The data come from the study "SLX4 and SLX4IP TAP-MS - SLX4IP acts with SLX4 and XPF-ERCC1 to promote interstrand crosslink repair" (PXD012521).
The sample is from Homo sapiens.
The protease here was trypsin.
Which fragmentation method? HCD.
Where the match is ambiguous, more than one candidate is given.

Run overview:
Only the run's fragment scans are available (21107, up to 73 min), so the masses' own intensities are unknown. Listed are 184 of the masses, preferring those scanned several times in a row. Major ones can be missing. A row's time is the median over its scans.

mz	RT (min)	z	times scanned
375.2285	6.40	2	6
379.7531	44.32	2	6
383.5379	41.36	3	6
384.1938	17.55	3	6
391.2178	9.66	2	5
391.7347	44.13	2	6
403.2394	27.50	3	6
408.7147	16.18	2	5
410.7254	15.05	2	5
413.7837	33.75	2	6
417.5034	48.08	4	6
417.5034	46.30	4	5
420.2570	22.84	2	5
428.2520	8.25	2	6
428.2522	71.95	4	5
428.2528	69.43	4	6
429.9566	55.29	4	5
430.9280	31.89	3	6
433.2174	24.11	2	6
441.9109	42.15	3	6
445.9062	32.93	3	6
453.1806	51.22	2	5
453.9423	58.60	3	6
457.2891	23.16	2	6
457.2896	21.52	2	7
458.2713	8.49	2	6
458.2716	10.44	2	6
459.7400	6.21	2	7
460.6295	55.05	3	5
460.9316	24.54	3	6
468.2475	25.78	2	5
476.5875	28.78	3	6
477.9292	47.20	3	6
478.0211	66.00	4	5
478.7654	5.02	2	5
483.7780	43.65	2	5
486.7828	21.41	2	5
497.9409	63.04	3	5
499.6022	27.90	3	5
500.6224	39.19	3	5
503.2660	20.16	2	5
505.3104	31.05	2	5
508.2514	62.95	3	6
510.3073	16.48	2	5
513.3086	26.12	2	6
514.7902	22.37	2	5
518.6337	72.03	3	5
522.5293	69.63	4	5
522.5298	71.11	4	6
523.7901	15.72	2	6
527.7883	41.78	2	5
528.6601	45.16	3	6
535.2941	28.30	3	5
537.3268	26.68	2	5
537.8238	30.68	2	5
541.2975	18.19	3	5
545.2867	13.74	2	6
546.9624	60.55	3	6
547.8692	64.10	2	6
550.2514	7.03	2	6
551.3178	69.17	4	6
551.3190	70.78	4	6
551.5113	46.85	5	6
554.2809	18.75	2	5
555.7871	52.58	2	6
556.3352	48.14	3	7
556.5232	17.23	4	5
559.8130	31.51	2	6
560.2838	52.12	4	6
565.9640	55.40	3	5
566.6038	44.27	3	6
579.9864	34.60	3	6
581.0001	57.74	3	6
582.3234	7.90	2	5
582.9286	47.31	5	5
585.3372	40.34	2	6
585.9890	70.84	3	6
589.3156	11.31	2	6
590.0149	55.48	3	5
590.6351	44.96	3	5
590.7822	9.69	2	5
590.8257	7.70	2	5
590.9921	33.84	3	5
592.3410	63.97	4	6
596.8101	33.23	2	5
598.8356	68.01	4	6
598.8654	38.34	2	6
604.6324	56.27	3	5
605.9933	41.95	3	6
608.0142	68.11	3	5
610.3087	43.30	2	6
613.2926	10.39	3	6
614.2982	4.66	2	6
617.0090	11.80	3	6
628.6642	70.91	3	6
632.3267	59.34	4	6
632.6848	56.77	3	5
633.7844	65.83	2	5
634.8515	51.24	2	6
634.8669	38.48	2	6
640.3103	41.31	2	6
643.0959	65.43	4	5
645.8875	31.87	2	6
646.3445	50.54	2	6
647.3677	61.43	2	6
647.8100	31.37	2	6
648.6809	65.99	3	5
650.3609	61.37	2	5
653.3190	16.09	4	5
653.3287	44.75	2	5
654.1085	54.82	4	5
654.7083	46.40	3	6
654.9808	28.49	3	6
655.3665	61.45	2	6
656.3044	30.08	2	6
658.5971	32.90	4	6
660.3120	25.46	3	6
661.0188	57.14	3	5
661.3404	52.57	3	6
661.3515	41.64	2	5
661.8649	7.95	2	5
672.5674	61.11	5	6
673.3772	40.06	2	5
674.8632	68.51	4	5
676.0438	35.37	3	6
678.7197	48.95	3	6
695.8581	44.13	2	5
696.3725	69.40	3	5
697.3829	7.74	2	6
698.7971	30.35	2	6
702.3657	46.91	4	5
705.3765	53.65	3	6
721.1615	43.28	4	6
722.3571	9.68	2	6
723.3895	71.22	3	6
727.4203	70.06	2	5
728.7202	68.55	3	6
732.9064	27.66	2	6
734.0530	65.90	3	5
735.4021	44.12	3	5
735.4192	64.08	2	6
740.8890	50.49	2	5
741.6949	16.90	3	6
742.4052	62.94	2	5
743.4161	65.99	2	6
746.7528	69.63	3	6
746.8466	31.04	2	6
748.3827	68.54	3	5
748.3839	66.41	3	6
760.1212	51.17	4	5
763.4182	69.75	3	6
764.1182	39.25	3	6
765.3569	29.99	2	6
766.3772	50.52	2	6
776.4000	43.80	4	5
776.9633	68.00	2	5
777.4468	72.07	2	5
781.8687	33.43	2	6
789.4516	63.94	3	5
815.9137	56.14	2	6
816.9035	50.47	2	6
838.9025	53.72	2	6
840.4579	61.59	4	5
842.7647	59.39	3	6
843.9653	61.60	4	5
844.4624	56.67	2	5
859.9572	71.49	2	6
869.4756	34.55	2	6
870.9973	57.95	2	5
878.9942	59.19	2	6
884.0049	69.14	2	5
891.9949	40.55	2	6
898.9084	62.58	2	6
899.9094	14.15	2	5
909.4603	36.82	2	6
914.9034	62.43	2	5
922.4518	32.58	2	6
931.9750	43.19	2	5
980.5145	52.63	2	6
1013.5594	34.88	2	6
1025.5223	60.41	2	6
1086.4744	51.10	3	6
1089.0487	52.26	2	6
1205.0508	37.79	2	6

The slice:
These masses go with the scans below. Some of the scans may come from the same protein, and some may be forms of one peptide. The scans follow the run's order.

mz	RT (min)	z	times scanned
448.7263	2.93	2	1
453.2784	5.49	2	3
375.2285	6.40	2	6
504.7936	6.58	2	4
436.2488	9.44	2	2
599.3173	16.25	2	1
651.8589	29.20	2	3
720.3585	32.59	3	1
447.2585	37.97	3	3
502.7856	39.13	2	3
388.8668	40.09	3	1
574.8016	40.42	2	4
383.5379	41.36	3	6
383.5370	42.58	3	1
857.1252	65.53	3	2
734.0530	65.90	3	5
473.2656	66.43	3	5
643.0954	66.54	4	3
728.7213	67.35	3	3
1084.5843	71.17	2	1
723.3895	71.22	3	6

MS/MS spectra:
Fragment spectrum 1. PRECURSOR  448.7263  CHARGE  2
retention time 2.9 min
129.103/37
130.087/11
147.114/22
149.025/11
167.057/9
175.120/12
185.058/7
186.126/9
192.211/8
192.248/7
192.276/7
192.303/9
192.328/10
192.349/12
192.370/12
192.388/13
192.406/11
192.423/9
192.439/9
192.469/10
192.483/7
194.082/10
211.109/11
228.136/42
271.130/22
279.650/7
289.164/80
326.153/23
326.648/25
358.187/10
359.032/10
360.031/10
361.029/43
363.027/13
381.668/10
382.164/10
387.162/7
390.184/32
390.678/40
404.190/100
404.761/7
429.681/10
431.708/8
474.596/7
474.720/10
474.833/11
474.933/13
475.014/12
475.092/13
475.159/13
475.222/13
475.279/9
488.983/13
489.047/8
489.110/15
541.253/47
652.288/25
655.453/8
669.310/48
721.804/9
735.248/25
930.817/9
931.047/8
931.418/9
Marked peaks: y1 = 175.12, b2-17 = 211.11, b2 = 228.14, y5^2+ = 271.13, y3 = 289.16, y6-17^2+ = 326.65, y4-17 = 387.16, y7-17^2+ = 390.68, y4 = 404.19, y5 = 541.25, y6-17 = 652.29, y6 = 669.31
Top candidate: VQQHN[+0.9840]GGR
Estimated probability: 0.99
Other contenders: none in contention

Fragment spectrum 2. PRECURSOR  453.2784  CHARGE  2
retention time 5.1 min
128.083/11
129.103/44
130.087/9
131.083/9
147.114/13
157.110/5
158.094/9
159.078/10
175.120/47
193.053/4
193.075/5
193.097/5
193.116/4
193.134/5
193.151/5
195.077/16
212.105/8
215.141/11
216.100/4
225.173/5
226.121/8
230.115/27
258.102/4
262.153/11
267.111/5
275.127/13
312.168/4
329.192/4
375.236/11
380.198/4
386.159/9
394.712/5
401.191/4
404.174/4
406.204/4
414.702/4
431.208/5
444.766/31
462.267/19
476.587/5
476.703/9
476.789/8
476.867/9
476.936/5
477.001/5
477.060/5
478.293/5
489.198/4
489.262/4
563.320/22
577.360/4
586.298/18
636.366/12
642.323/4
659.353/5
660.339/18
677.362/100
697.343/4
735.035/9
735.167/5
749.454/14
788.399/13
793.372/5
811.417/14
Marked peaks: y1-18 = 157.11, y1-17 = 158.09, y1 = 175.12, y3-17 = 312.17, y3 = 329.19, precursor-17^2+ = 444.77, b4 = 478.29, b5 = 577.36, y6 = 636.37, y7 = 749.45
Top candidate: RLAHVGPR
Estimated probability: 0.99
Other contenders: none in contention

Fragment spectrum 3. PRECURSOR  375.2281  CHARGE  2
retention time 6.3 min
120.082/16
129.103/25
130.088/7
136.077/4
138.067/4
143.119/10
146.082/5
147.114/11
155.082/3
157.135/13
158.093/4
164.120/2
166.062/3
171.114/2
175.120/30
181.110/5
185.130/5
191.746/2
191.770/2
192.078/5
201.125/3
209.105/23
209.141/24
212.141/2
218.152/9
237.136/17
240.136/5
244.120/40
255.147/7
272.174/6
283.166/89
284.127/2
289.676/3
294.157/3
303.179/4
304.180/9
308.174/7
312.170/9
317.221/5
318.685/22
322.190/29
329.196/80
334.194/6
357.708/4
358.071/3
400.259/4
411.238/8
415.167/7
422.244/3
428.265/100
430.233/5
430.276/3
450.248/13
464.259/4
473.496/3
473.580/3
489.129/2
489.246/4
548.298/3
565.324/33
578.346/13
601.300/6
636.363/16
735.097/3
Against scan 2, the neutral mass is about 156.10 Da lighter. Recurring here: that scan's y1, y3 and y6. Moved by the same mass: that scan's b4 to 322.19 (b3 here).
Marked peaks: int GP = 155.08, a2 = 157.14, y1-17 = 158.09, y1 = 175.12, int AH-28 = 181.11, b2 = 185.13, int AH = 209.11, int HV-28 = 209.14, int HV = 237.14, y2-17 = 255.15, y2 = 272.17, y5^2+ = 283.17, int HVG = 294.16, b3-18 = 304.18, int AHV = 308.17, y3-17 = 312.17, y6^2+ = 318.69, b3 = 322.19, y3 = 329.20, y4-17 = 411.24, y4 = 428.27, y5-17 = 548.30, y5 = 565.32, y6 = 636.36
Top candidate: LAHVGPR
Estimated probability: 0.99
Other contenders: none in contention

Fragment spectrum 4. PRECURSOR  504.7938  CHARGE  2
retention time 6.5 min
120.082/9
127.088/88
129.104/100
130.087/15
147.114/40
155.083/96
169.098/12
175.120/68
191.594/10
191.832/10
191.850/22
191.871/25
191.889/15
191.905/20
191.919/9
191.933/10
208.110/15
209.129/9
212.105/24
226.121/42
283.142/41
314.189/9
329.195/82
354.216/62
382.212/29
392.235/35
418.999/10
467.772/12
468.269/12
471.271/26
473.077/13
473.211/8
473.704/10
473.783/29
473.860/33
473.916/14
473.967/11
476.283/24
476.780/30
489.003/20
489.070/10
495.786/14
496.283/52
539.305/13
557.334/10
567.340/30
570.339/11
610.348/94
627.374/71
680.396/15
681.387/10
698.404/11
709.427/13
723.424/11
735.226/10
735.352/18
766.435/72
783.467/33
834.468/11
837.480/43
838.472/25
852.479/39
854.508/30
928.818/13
Marked peaks: a2 = 127.09, b2 = 155.08, int PA = 169.10, y1 = 175.12, b3-18 = 208.11, b3 = 226.12, b4 = 283.14, y6^2+ = 314.19, y3 = 329.20, a5 = 354.22, b5 = 382.21, y8^2+ = 392.24, y10-17^2+ = 467.77, y4-17 = 468.27, y10^2+ = 476.28, precursor-18^2+ = 495.79, precursor-17^2+ = 496.28, y5-17 = 539.31, y6-17 = 610.35, y6 = 627.37, b8 = 680.40, y7-17 = 709.43, y8-17 = 766.44, y8 = 783.47, b10 = 834.47, y9-17 = 837.48, y9 = 854.51
Top candidate: GPAGVAARPGR
Estimated probability: 0.99
Other contenders: none in contention

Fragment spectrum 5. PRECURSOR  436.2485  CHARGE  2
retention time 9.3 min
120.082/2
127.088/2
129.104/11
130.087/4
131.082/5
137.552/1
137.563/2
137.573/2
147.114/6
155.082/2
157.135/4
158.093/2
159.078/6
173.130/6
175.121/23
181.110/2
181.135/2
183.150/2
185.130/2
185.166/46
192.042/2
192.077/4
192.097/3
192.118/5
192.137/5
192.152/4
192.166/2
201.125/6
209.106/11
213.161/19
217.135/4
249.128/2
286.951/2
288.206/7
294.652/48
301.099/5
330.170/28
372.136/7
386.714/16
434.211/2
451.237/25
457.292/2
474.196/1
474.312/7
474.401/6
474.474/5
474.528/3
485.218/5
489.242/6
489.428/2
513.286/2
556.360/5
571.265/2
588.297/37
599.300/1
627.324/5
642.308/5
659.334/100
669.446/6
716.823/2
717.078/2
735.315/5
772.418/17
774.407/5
Marked peaks: int LA-28 = 157.14, y1-17 = 158.09, y1 = 175.12, int AH-28 = 181.11, int LA = 185.13, a2 = 185.17, int AH = 209.11, b2 = 213.16, y2 = 288.21, y4^2+ = 294.65, int HM[+31.9898] = 301.10, y5^2+ = 330.17, int AHM[+31.9898] = 372.14, y6^2+ = 386.71, y3-17 = 434.21, y3 = 451.24, int LAHM[+31.9898] = 485.22, y4-17 = 571.27, y4 = 588.30, y5-17 = 642.31, y5 = 659.33, y6 = 772.42
Top candidate: VLAHM[+31.9898]LR
Estimated probability: 0.90
Other contenders: none in contention

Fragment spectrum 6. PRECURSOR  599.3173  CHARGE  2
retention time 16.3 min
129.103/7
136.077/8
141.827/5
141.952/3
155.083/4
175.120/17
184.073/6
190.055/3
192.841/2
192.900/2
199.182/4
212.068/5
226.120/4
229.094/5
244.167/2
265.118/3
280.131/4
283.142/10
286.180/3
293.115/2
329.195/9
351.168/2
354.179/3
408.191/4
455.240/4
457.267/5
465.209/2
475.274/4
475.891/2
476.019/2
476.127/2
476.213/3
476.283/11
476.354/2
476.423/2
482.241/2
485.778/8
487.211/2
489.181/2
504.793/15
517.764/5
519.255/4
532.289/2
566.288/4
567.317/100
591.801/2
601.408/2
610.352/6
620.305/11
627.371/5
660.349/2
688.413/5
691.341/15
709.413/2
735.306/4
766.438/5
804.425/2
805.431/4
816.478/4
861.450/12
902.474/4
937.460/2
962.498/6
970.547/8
Against scan 4, this peptide measures about 189.05 Da heavier. Recurring here: scan 4's y1, y3, y6 and y10^2+.
Marked peaks: y1 = 175.12, b1 = 190.06, b3-64 = 280.13, y3 = 329.20, b4-64 = 351.17, b5-64 = 408.19, y10^2+ = 476.28, y11^2+ = 504.79, precursor-64^2+ = 567.32, y6-17 = 610.35, y6 = 627.37, y7-17 = 709.41, y8-17 = 766.44
Top candidate: [+42.0106]-M[+15.9949]GPAGVAARPGR
Estimated probability: 0.90
Other contenders: none in contention

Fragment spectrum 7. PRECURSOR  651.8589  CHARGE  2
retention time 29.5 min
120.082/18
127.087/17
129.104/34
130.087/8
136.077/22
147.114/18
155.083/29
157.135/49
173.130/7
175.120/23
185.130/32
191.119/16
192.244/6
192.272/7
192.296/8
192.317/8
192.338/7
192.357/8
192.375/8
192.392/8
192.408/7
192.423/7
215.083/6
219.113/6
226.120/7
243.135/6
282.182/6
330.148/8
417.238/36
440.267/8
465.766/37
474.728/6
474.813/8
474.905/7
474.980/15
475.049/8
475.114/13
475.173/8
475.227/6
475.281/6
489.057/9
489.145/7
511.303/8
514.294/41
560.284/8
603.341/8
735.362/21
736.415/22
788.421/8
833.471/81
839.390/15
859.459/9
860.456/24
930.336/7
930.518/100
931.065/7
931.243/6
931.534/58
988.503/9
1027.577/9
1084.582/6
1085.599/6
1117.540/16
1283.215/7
Marked peaks: imm F = 120.08, y1 = 175.12, a2 = 191.12, b2 = 219.11, y8^2+ = 417.24, y4 = 440.27, y9^2+ = 465.77, y5 = 511.30, y10^2+ = 514.29, y7 = 736.42, y8 = 833.47, y9 = 930.52, y10 = 1027.58
Top candidate: AFGPPPPQAPAPR
Estimated probability: 0.99
Other contenders: none in contention

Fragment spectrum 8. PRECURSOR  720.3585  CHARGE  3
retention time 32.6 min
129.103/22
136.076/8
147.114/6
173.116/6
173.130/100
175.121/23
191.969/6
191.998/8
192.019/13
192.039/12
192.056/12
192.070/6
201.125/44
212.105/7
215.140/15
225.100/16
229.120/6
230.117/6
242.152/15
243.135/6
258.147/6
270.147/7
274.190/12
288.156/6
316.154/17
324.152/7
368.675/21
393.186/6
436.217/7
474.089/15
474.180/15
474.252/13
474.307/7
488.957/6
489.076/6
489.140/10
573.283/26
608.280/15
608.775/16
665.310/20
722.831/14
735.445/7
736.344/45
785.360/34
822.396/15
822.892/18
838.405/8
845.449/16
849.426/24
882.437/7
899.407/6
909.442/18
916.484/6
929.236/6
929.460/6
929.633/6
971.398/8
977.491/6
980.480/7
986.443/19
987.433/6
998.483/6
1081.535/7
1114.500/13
Marked peaks: y1-18 = 129.10, y1 = 147.11, int AAS-18 = 212.11, b2 = 225.10, int AAS = 230.12, y2-17 = 258.15, b7-18^2+ = 324.15, b8^2+ = 368.68, b7 = 665.31, b8 = 736.34, y7 = 838.41, y8-64 = 845.45, b9 = 849.43, y8 = 909.44, y9-64 = 916.48, b10 = 977.49, y9 = 980.48, y10 = 1081.54
Top candidate: HSPAGSQALQTTAASELM[+15.9949]SQK
Estimated probability: 0.99
Other contenders: none in contention

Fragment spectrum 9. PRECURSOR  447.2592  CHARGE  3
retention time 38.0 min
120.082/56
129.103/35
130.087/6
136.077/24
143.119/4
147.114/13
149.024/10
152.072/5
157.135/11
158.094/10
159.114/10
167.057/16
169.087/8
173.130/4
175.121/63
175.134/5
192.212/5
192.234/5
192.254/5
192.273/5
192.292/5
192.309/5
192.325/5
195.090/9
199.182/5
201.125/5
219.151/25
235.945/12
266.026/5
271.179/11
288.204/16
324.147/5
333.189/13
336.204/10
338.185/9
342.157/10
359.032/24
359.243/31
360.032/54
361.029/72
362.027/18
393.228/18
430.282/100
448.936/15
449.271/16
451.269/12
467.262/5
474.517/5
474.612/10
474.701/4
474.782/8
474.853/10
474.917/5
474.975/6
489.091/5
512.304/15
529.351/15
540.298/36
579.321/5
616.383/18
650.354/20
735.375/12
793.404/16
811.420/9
Marked peaks: imm F = 120.08, y1-17 = 158.09, y1 = 175.12, int HG = 195.09, y2-17 = 271.18, y2 = 288.20, b3 = 336.20, int HGF = 342.16, y3 = 359.24, b4 = 393.23, y4 = 430.28, a5 = 512.30, y5 = 529.35, b5 = 540.30, y6 = 616.38, b8-18 = 793.40, b8 = 811.42
Top candidate: VVHGFPSSVAALR
Estimated probability: 0.99
Other contenders: none in contention

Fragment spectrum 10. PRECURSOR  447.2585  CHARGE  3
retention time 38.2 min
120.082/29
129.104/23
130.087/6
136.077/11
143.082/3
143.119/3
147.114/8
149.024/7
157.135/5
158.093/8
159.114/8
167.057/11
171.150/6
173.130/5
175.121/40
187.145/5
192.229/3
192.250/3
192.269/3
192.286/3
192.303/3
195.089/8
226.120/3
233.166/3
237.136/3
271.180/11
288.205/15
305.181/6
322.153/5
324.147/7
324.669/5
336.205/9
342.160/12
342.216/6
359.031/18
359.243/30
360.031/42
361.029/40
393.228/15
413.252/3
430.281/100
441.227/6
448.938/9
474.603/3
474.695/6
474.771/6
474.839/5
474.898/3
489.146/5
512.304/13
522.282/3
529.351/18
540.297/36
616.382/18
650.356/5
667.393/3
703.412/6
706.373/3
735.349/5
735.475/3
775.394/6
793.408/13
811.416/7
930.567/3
Same precursor as scan 9 and at about the same time. The peaks in common include scan 9's b5, b8, y1, y2, y3, y4, y5 and y6.
Marked peaks: imm F = 120.08, int AA = 143.08, y1-17 = 158.09, a2 = 171.15, y1 = 175.12, int HG = 195.09, int VH = 237.14, y2-17 = 271.18, y2 = 288.21, b3 = 336.21, int HGF = 342.16, y3-17 = 342.22, y3 = 359.24, b4 = 393.23, y4-17 = 413.25, y4 = 430.28, int VHGF = 441.23, a5 = 512.30, b5-18 = 522.28, y5 = 529.35, b5 = 540.30, y6 = 616.38, y7 = 703.41, b7-18 = 706.37, b8-18 = 793.41, b8 = 811.42
Top candidate: VVHGFPSSVAALR
Estimated probability: 0.99
Other contenders: none in contention

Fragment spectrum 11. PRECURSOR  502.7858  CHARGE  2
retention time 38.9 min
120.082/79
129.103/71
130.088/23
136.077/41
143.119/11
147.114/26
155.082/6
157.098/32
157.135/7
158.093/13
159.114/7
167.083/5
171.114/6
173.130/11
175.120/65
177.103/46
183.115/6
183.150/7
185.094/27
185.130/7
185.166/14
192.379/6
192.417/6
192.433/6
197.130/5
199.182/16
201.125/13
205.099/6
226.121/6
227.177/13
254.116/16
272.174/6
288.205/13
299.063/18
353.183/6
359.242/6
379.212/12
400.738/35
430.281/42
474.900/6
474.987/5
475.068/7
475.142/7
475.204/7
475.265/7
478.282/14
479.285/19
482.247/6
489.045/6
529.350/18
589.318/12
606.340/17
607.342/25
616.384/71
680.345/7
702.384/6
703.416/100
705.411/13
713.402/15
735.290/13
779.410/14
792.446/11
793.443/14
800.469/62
Compared with scan 10, the neutral mass is about 335.20 Da lighter. Shared peaks include scan 10's y1, y2, y3, y4, y5, y6 and y7. Moved by the same mass: scan 10's b5 to 205.10 (b2 here).
Marked peaks: imm F = 120.08, int VA-28 = 143.12, int PS-28 = 157.10, int AL-28 = 157.14, y1-17 = 158.09, int PS-18 = 167.08, int VA = 171.11, y1 = 175.12, a2 = 177.10, int PS = 185.09, int AL = 185.13, b2 = 205.10, y2 = 288.21, y3 = 359.24, y8^2+ = 400.74, y4 = 430.28, y5 = 529.35, y6 = 616.38, y7 = 703.42, y8 = 800.47
Top candidate: GFPSSVAALR
Estimated probability: 0.99
Other contenders: none in contention

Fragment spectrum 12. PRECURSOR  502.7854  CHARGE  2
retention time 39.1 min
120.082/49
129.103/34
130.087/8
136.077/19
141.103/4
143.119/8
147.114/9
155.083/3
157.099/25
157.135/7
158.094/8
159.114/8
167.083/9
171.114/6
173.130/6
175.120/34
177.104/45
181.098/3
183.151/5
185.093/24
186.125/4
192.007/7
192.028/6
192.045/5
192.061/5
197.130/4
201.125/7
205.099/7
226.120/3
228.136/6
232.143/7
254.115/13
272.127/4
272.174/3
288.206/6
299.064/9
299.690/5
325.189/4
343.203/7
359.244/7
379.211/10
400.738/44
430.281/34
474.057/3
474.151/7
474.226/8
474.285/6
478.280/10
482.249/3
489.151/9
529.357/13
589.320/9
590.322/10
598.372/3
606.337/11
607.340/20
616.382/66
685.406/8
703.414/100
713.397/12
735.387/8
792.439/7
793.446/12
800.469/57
Same precursor as scan 11 and at about the same time. Shared peaks include scan 11's y1, y2, y3, y4, y6, y7, y8 and y8^2+.
Marked peaks: imm F = 120.08, int VA-28 = 143.12, int PS-28 = 157.10, y1-17 = 158.09, int PS-18 = 167.08, int VA = 171.11, y1 = 175.12, a2 = 177.10, int PS = 185.09, b2 = 205.10, int PSS-18 = 254.12, int PSS = 272.13, y2 = 288.21, y6-18^2+ = 299.69, y7-18^2+ = 343.20, y3 = 359.24, y8^2+ = 400.74, y4 = 430.28, y6-18 = 598.37, y6 = 616.38, y7-18 = 685.41, y7 = 703.41, y8 = 800.47
Top candidate: GFPSSVAALR
Estimated probability: 0.99
Other contenders: none in contention

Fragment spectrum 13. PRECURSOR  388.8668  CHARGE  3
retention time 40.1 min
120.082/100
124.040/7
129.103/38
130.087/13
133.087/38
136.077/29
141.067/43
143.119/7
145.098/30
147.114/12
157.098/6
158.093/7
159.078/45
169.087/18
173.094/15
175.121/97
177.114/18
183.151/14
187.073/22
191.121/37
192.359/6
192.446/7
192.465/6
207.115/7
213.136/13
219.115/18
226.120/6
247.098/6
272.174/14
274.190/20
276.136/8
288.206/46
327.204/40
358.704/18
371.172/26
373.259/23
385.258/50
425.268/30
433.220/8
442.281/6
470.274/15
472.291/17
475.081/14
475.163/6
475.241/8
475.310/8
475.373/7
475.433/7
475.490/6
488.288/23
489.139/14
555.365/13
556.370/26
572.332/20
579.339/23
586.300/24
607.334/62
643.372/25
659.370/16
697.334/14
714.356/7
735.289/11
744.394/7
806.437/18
Marked peaks: none made
Top candidate: no reliable match

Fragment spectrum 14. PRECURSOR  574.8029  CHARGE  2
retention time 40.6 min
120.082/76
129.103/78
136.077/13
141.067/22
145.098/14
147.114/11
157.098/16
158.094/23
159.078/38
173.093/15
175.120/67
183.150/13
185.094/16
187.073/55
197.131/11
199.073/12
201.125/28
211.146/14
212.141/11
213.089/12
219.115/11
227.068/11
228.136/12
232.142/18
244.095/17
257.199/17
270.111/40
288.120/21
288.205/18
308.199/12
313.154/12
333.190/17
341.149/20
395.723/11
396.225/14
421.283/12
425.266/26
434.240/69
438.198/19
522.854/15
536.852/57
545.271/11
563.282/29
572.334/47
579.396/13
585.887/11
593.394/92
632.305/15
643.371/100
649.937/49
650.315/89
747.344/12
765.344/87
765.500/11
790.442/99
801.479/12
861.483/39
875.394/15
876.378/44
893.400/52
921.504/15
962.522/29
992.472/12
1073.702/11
Marked peaks: imm F = 120.08, y1-17 = 158.09, a2 = 159.08, y1 = 175.12, b2 = 187.07, b3-18 = 270.11, b3 = 288.12, y2 = 288.21, b4-18 = 341.15, y6^2+ = 395.72, y3 = 425.27, y4 = 572.33, y5 = 643.37, y6 = 790.44, y7 = 861.48, y8 = 962.52
Top candidate: GETAFAFHLR
Estimated probability: 0.99
Other contenders: none in contention
Probably mixed in: KKKPPVSPPLLLVQDSETTGR (4+), giving y2 = 232.14, b2 = 257.20, y3 = 333.19, y4 = 434.24, y5 = 563.28, y6 = 650.32, y7 = 765.34, b7 = 765.50, y8 = 893.40, y9 = 992.47

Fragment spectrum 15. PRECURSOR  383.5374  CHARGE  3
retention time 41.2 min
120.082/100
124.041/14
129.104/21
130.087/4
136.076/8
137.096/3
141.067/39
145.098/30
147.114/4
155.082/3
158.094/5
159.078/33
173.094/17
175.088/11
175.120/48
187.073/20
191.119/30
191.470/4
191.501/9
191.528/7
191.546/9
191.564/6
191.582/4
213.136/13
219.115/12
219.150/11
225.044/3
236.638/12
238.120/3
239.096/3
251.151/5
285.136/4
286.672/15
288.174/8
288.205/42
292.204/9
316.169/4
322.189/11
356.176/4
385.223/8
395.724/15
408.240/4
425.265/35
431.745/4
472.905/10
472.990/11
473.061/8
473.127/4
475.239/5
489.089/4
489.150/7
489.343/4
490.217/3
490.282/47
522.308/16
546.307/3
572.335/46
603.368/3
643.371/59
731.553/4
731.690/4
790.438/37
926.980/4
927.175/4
The same neutral mass as scan 14, at another charge. Shared peaks include that scan's b2, y1, y2, y3, y4, y5, y6 and y6^2+.
Marked peaks: imm F = 120.08, int TA-28 = 145.10, int TA-18 = 155.08, y1-17 = 158.09, a2 = 159.08, int TA = 173.09, y1 = 175.12, b2 = 187.07, int AF-28 = 191.12, y3^2+ = 213.14, int AF = 219.12, int HL = 251.15, int FH = 285.14, y4^2+ = 286.67, y2 = 288.21, y5^2+ = 322.19, int AFH = 356.18, y6^2+ = 395.72, y3-17 = 408.24, y3 = 425.27, y4 = 572.34, y5 = 643.37, y6 = 790.44
Top candidate: GETAFAFHLR
Estimated probability: 0.99
Other contenders: none in contention

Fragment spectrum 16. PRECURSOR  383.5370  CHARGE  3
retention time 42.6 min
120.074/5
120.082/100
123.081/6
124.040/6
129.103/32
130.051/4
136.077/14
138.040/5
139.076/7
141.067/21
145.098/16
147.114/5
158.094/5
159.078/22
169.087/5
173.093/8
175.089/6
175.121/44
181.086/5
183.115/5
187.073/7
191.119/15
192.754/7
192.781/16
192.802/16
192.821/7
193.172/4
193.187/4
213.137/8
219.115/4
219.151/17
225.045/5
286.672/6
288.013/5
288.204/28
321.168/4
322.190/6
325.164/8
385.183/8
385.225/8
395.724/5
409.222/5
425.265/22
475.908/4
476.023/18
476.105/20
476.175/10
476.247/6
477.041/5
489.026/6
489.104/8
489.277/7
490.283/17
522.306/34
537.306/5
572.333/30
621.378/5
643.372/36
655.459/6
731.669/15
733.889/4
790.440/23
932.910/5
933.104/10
Same precursor as scan 15. Recurring here: that scan's y3, y3^2+, y4, y4^2+, y5, y5^2+, y6 and y6^2+.
Marked peaks: imm F = 120.08, int TA-28 = 145.10, y1-17 = 158.09, a2 = 159.08, int TA = 173.09, y1 = 175.12, b2 = 187.07, int AF-28 = 191.12, y3^2+ = 213.14, int AF = 219.12, y4^2+ = 286.67, y2 = 288.20, y5^2+ = 322.19, y6^2+ = 395.72, y3 = 425.27, y4 = 572.33, y5 = 643.37, y6 = 790.44
Top candidate: GETAFAFHLR
Estimated probability: 0.99
Other contenders: none in contention

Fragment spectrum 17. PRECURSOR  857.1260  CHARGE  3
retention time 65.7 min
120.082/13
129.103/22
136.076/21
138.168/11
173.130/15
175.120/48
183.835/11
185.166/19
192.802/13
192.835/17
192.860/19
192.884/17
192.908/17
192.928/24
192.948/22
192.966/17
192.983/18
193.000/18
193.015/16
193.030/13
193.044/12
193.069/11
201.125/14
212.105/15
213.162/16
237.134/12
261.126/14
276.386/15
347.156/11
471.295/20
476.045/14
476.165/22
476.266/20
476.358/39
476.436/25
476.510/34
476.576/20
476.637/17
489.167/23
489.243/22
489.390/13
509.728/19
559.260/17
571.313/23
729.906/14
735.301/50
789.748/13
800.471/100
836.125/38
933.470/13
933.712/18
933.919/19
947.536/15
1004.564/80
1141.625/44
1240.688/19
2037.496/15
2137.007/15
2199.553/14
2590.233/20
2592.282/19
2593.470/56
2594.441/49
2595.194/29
Marked peaks: imm F = 120.08, y1 = 175.12, int EM[+15.9949]VL = 489.24, b9^2+ = 509.73, b10^2+ = 559.26, y11^2+ = 571.31, y8 = 800.47, y9 = 947.54, y10 = 1004.56, y11 = 1141.63, y12 = 1240.69
Top candidate: TSGRGPWEM[+15.9949]VLVVHGFPSSVAALR
Estimated probability: 0.90
Other contenders: none in contention

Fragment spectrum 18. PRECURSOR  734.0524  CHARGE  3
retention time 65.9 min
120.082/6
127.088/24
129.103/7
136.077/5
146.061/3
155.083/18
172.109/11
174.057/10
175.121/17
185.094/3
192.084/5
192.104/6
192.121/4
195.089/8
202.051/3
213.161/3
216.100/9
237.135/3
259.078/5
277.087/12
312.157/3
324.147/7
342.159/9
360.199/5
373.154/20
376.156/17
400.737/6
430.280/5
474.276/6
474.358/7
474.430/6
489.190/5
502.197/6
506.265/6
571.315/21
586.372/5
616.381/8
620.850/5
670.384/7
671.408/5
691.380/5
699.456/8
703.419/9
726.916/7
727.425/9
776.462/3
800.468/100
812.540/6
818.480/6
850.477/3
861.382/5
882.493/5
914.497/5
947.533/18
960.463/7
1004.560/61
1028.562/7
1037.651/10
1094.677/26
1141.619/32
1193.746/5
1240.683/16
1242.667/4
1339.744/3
Relative to scan 17, this peptide measures about 369.22 Da lighter. Recurring here: scan 17's y1, y8, y9, y10, y11, y11^2+ and y12.
Marked peaks: imm F = 120.08, a2 = 127.09, b2 = 155.08, y1 = 175.12, int PS = 185.09, int HG = 195.09, int VL = 213.16, int VH = 237.14, int EM[+15.9949]-18 = 259.08, int EM[+15.9949] = 277.09, int HGF = 342.16, int M[+15.9949]VL = 360.20, b3 = 373.15, int EM[+15.9949]V = 376.16, y8^2+ = 400.74, y4 = 430.28, y9^2+ = 474.28, b4 = 502.20, y11^2+ = 571.32, y6 = 616.38, y12^2+ = 620.85, y13^2+ = 670.38, y7 = 703.42, y14^2+ = 726.92, y15^2+ = 776.46, y8 = 800.47, b7 = 861.38, y17^2+ = 914.50, y9 = 947.53, b8 = 960.46, y10 = 1004.56, y11 = 1141.62, y12 = 1240.68, y13 = 1339.74
Top candidate: GPW[+31.9898]EM[+15.9949]VLVVHGFPSSVAALR
Estimated probability: 0.90
Other contenders: none in contention

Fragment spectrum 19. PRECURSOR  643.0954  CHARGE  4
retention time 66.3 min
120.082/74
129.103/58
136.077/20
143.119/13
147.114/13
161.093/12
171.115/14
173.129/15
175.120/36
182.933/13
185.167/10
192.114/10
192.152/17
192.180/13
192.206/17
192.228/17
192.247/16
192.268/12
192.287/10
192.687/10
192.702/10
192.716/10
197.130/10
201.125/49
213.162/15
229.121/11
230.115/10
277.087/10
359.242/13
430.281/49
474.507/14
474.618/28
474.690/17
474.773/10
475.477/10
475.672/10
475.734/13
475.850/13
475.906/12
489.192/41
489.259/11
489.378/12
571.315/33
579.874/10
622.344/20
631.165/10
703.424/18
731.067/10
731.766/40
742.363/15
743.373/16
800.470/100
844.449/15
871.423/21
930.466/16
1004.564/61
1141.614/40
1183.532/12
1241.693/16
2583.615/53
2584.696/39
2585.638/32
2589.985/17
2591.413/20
The same neutral mass as scan 17, in a different charge state. The peaks in common include that scan's y1, y8, y10, y11 and y11^2+.
Marked peaks: imm F = 120.08, a2 = 161.09, y1 = 175.12, b5^2+ = 230.12, y3 = 359.24, y4 = 430.28, y11^2+ = 571.32, y7 = 703.42, b7 = 742.36, y8 = 800.47, b8 = 871.42, y10 = 1004.56, y11 = 1141.61
Top candidate: TSGRGPWEM[+15.9949]VLVVHGFPSSVAALR
Estimated probability: 0.90
Other contenders: none in contention

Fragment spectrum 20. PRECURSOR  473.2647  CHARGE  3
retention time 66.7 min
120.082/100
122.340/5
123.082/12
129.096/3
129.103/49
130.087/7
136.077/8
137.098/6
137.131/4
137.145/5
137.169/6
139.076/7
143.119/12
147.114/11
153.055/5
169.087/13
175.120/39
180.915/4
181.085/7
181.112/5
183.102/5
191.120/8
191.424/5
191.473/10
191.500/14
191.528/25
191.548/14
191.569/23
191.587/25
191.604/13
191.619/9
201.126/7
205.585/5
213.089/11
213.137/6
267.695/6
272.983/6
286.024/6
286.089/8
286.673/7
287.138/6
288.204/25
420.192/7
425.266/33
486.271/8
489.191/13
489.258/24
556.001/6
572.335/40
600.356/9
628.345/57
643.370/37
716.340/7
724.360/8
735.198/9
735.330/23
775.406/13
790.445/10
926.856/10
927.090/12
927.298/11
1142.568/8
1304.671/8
Relative to scan 14, this peptide measures about 269.18 Da heavier. Shared peaks include that scan's y1, y2, y3, y4, y5 and y6.
Marked peaks: imm F = 120.08, y1 = 175.12, y3^2+ = 213.14, y4^2+ = 286.67, y2 = 288.20, y3 = 425.27, y4 = 572.34, b6 = 628.35, y5 = 643.37, b7 = 775.41, y6 = 790.45, y11 = 1304.67
Top candidate: LRGETAFAFHLR
Estimated probability: 0.99
Other contenders: none in contention

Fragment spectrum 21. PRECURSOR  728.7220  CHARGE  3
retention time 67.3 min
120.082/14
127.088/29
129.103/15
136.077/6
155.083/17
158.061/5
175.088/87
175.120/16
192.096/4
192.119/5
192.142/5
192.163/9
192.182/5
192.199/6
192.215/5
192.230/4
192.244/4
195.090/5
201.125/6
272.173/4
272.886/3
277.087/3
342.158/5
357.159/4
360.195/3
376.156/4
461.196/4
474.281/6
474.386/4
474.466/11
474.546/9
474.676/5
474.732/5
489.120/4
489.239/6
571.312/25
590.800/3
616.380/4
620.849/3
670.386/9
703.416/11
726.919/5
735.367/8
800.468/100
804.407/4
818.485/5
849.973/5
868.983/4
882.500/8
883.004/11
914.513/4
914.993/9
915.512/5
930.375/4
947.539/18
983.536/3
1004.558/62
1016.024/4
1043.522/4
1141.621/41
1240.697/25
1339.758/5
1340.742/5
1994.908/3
Relative to scan 18, this peptide measures about 15.99 Da lighter. Recurring here: scan 18's y10, y11, y11^2+, y12, y12^2+, y13, y13^2+ and y14^2+. Shifted by that mass: scan 18's b3 to 357.16.
Marked peaks: imm F = 120.08, a2 = 127.09, b2 = 155.08, y1 = 175.12, int HG = 195.09, int EM[+15.9949] = 277.09, int HGF = 342.16, b3 = 357.16, int M[+15.9949]VL = 360.20, int EM[+15.9949]V = 376.16, int EM[+15.9949]VL = 489.24, y11^2+ = 571.31, b10^2+ = 590.80, y6 = 616.38, y12^2+ = 620.85, y13^2+ = 670.39, y7 = 703.42, y14^2+ = 726.92, y8 = 800.47, y16^2+ = 849.97, y9 = 947.54, y10 = 1004.56, b9 = 1043.52, y11 = 1141.62, y12 = 1240.70, y13 = 1339.76
Top candidate: GPW[+15.9949]EM[+15.9949]VLVVHGFPSSVAALR
Estimated probability: 0.75
Other contenders: none in contention

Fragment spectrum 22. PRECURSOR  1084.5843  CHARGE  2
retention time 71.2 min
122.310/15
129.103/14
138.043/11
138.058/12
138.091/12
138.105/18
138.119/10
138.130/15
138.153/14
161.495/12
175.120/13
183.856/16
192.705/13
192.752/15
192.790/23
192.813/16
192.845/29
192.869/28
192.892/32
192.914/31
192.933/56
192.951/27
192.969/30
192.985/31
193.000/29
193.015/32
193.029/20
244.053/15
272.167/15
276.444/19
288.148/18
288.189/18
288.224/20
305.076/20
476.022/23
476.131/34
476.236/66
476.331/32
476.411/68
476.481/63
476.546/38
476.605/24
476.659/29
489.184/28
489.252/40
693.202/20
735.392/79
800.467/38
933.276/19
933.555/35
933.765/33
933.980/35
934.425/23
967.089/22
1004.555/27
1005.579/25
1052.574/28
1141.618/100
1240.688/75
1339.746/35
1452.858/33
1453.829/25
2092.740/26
Compared with scan 18, the neutral mass is about 31.98 Da lighter. Shared peaks include that scan's y1, y8, y10, y11, y12 and y13.
Marked peaks: y1 = 175.12, y8 = 800.47, y10 = 1004.56, precursor-64^2+ = 1052.57, y11 = 1141.62, y12 = 1240.69, y13 = 1339.75
Top candidate: GPWEM[+15.9949]VLVVHGFPSSVAALR
Estimated probability: 0.90
Other contenders: none in contention

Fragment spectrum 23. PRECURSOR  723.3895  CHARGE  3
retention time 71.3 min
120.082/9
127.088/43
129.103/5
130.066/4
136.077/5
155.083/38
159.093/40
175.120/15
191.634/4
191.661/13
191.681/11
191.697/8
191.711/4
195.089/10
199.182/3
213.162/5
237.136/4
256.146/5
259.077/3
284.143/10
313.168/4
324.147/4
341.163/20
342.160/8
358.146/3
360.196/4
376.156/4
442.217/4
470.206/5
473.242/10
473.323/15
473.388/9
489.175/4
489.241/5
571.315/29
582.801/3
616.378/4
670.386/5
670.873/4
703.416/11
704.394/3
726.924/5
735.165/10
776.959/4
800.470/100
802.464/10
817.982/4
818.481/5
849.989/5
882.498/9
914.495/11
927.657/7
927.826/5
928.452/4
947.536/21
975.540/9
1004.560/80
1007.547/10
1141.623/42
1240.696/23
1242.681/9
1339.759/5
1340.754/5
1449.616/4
Same neutral mass as scan 22, in a different charge state and at about the same time. Recurring here: that scan's y1, y8, y10, y11, y12 and y13.
Marked peaks: imm F = 120.08, a2 = 127.09, b2 = 155.08, imm W = 159.09, y1 = 175.12, int HG = 195.09, int VL = 213.16, int VH = 237.14, int PW-28 = 256.15, int PW = 284.14, a3 = 313.17, b3 = 341.16, int HGF = 342.16, int EM[+15.9949]V-18 = 358.15, int M[+15.9949]VL = 360.20, int EM[+15.9949]V = 376.16, b4 = 470.21, int EM[+15.9949]VL = 489.24, y11^2+ = 571.32, b10^2+ = 582.80, y6 = 616.38, y13^2+ = 670.39, y7 = 703.42, y14^2+ = 726.92, y8 = 800.47, y16-64^2+ = 817.98, y16-64^2+ isotope = 818.48, y16^2+ = 849.99, y17-64^2+ = 882.50, y17^2+ = 914.50, y9 = 947.54, y18-64^2+ = 975.54, y10 = 1004.56, y18^2+ = 1007.55, y11 = 1141.62, y12 = 1240.70, y13 = 1339.76, y13 isotope = 1340.75
Top candidate: GPWEM[+15.9949]VLVVHGFPSSVAALR
Estimated probability: 0.99
Other contenders: none in contention

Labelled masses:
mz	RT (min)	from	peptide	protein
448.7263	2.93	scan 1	VQQHN[+0.9840]GGR	SLX1A
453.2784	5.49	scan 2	RLAHVGPR	SLX1A
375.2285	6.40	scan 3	LAHVGPR	SLX1A
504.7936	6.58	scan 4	GPAGVAARPGR	SLX1A
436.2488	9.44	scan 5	VLAHM[+31.9898]LR	SLX1A
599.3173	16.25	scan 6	[+42.0106]-M[+15.9949]GPAGVAARPGR	SLX1A
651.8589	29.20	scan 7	AFGPPPPQAPAPR	SLX1A
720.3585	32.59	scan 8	HSPAGSQALQTTAASELM[+15.9949]SQK	NFXL1
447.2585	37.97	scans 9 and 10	VVHGFPSSVAALR	SLX1A
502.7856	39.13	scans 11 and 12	GFPSSVAALR	SLX1A
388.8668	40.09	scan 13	unassigned	-
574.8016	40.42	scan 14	GETAFAFHLR	SLX1A
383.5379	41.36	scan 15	GETAFAFHLR	SLX1A
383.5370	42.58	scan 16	GETAFAFHLR	SLX1A
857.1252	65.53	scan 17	TSGRGPWEM[+15.9949]VLVVHGFPSSVAALR	SLX1A
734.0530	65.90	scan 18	GPW[+31.9898]EM[+15.9949]VLVVHGFPSSVAALR	SLX1A
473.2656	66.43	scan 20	LRGETAFAFHLR	SLX1A
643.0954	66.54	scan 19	TSGRGPWEM[+15.9949]VLVVHGFPSSVAALR	SLX1A
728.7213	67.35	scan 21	GPW[+15.9949]EM[+15.9949]VLVVHGFPSSVAALR (uncertain)	SLX1A, if the peptide is right
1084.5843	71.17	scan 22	GPWEM[+15.9949]VLVVHGFPSSVAALR	SLX1A
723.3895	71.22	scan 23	GPWEM[+15.9949]VLVVHGFPSSVAALR	SLX1A

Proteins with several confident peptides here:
- Scans 1, 2, 3, 4, 5, 6, 7, 9, 10, 11, 12, 14, 15, 16, 17, 18, 19, 20, 22 and 23: 13 peptides of Structure-specific endonuclease subunit SLX1 (SLX1A, Q9BQ83). These scans cover residues 1-12, 42-49, 57-80, 93-119 and 152-164 of its 275 residues. Scan 21 may belong here too.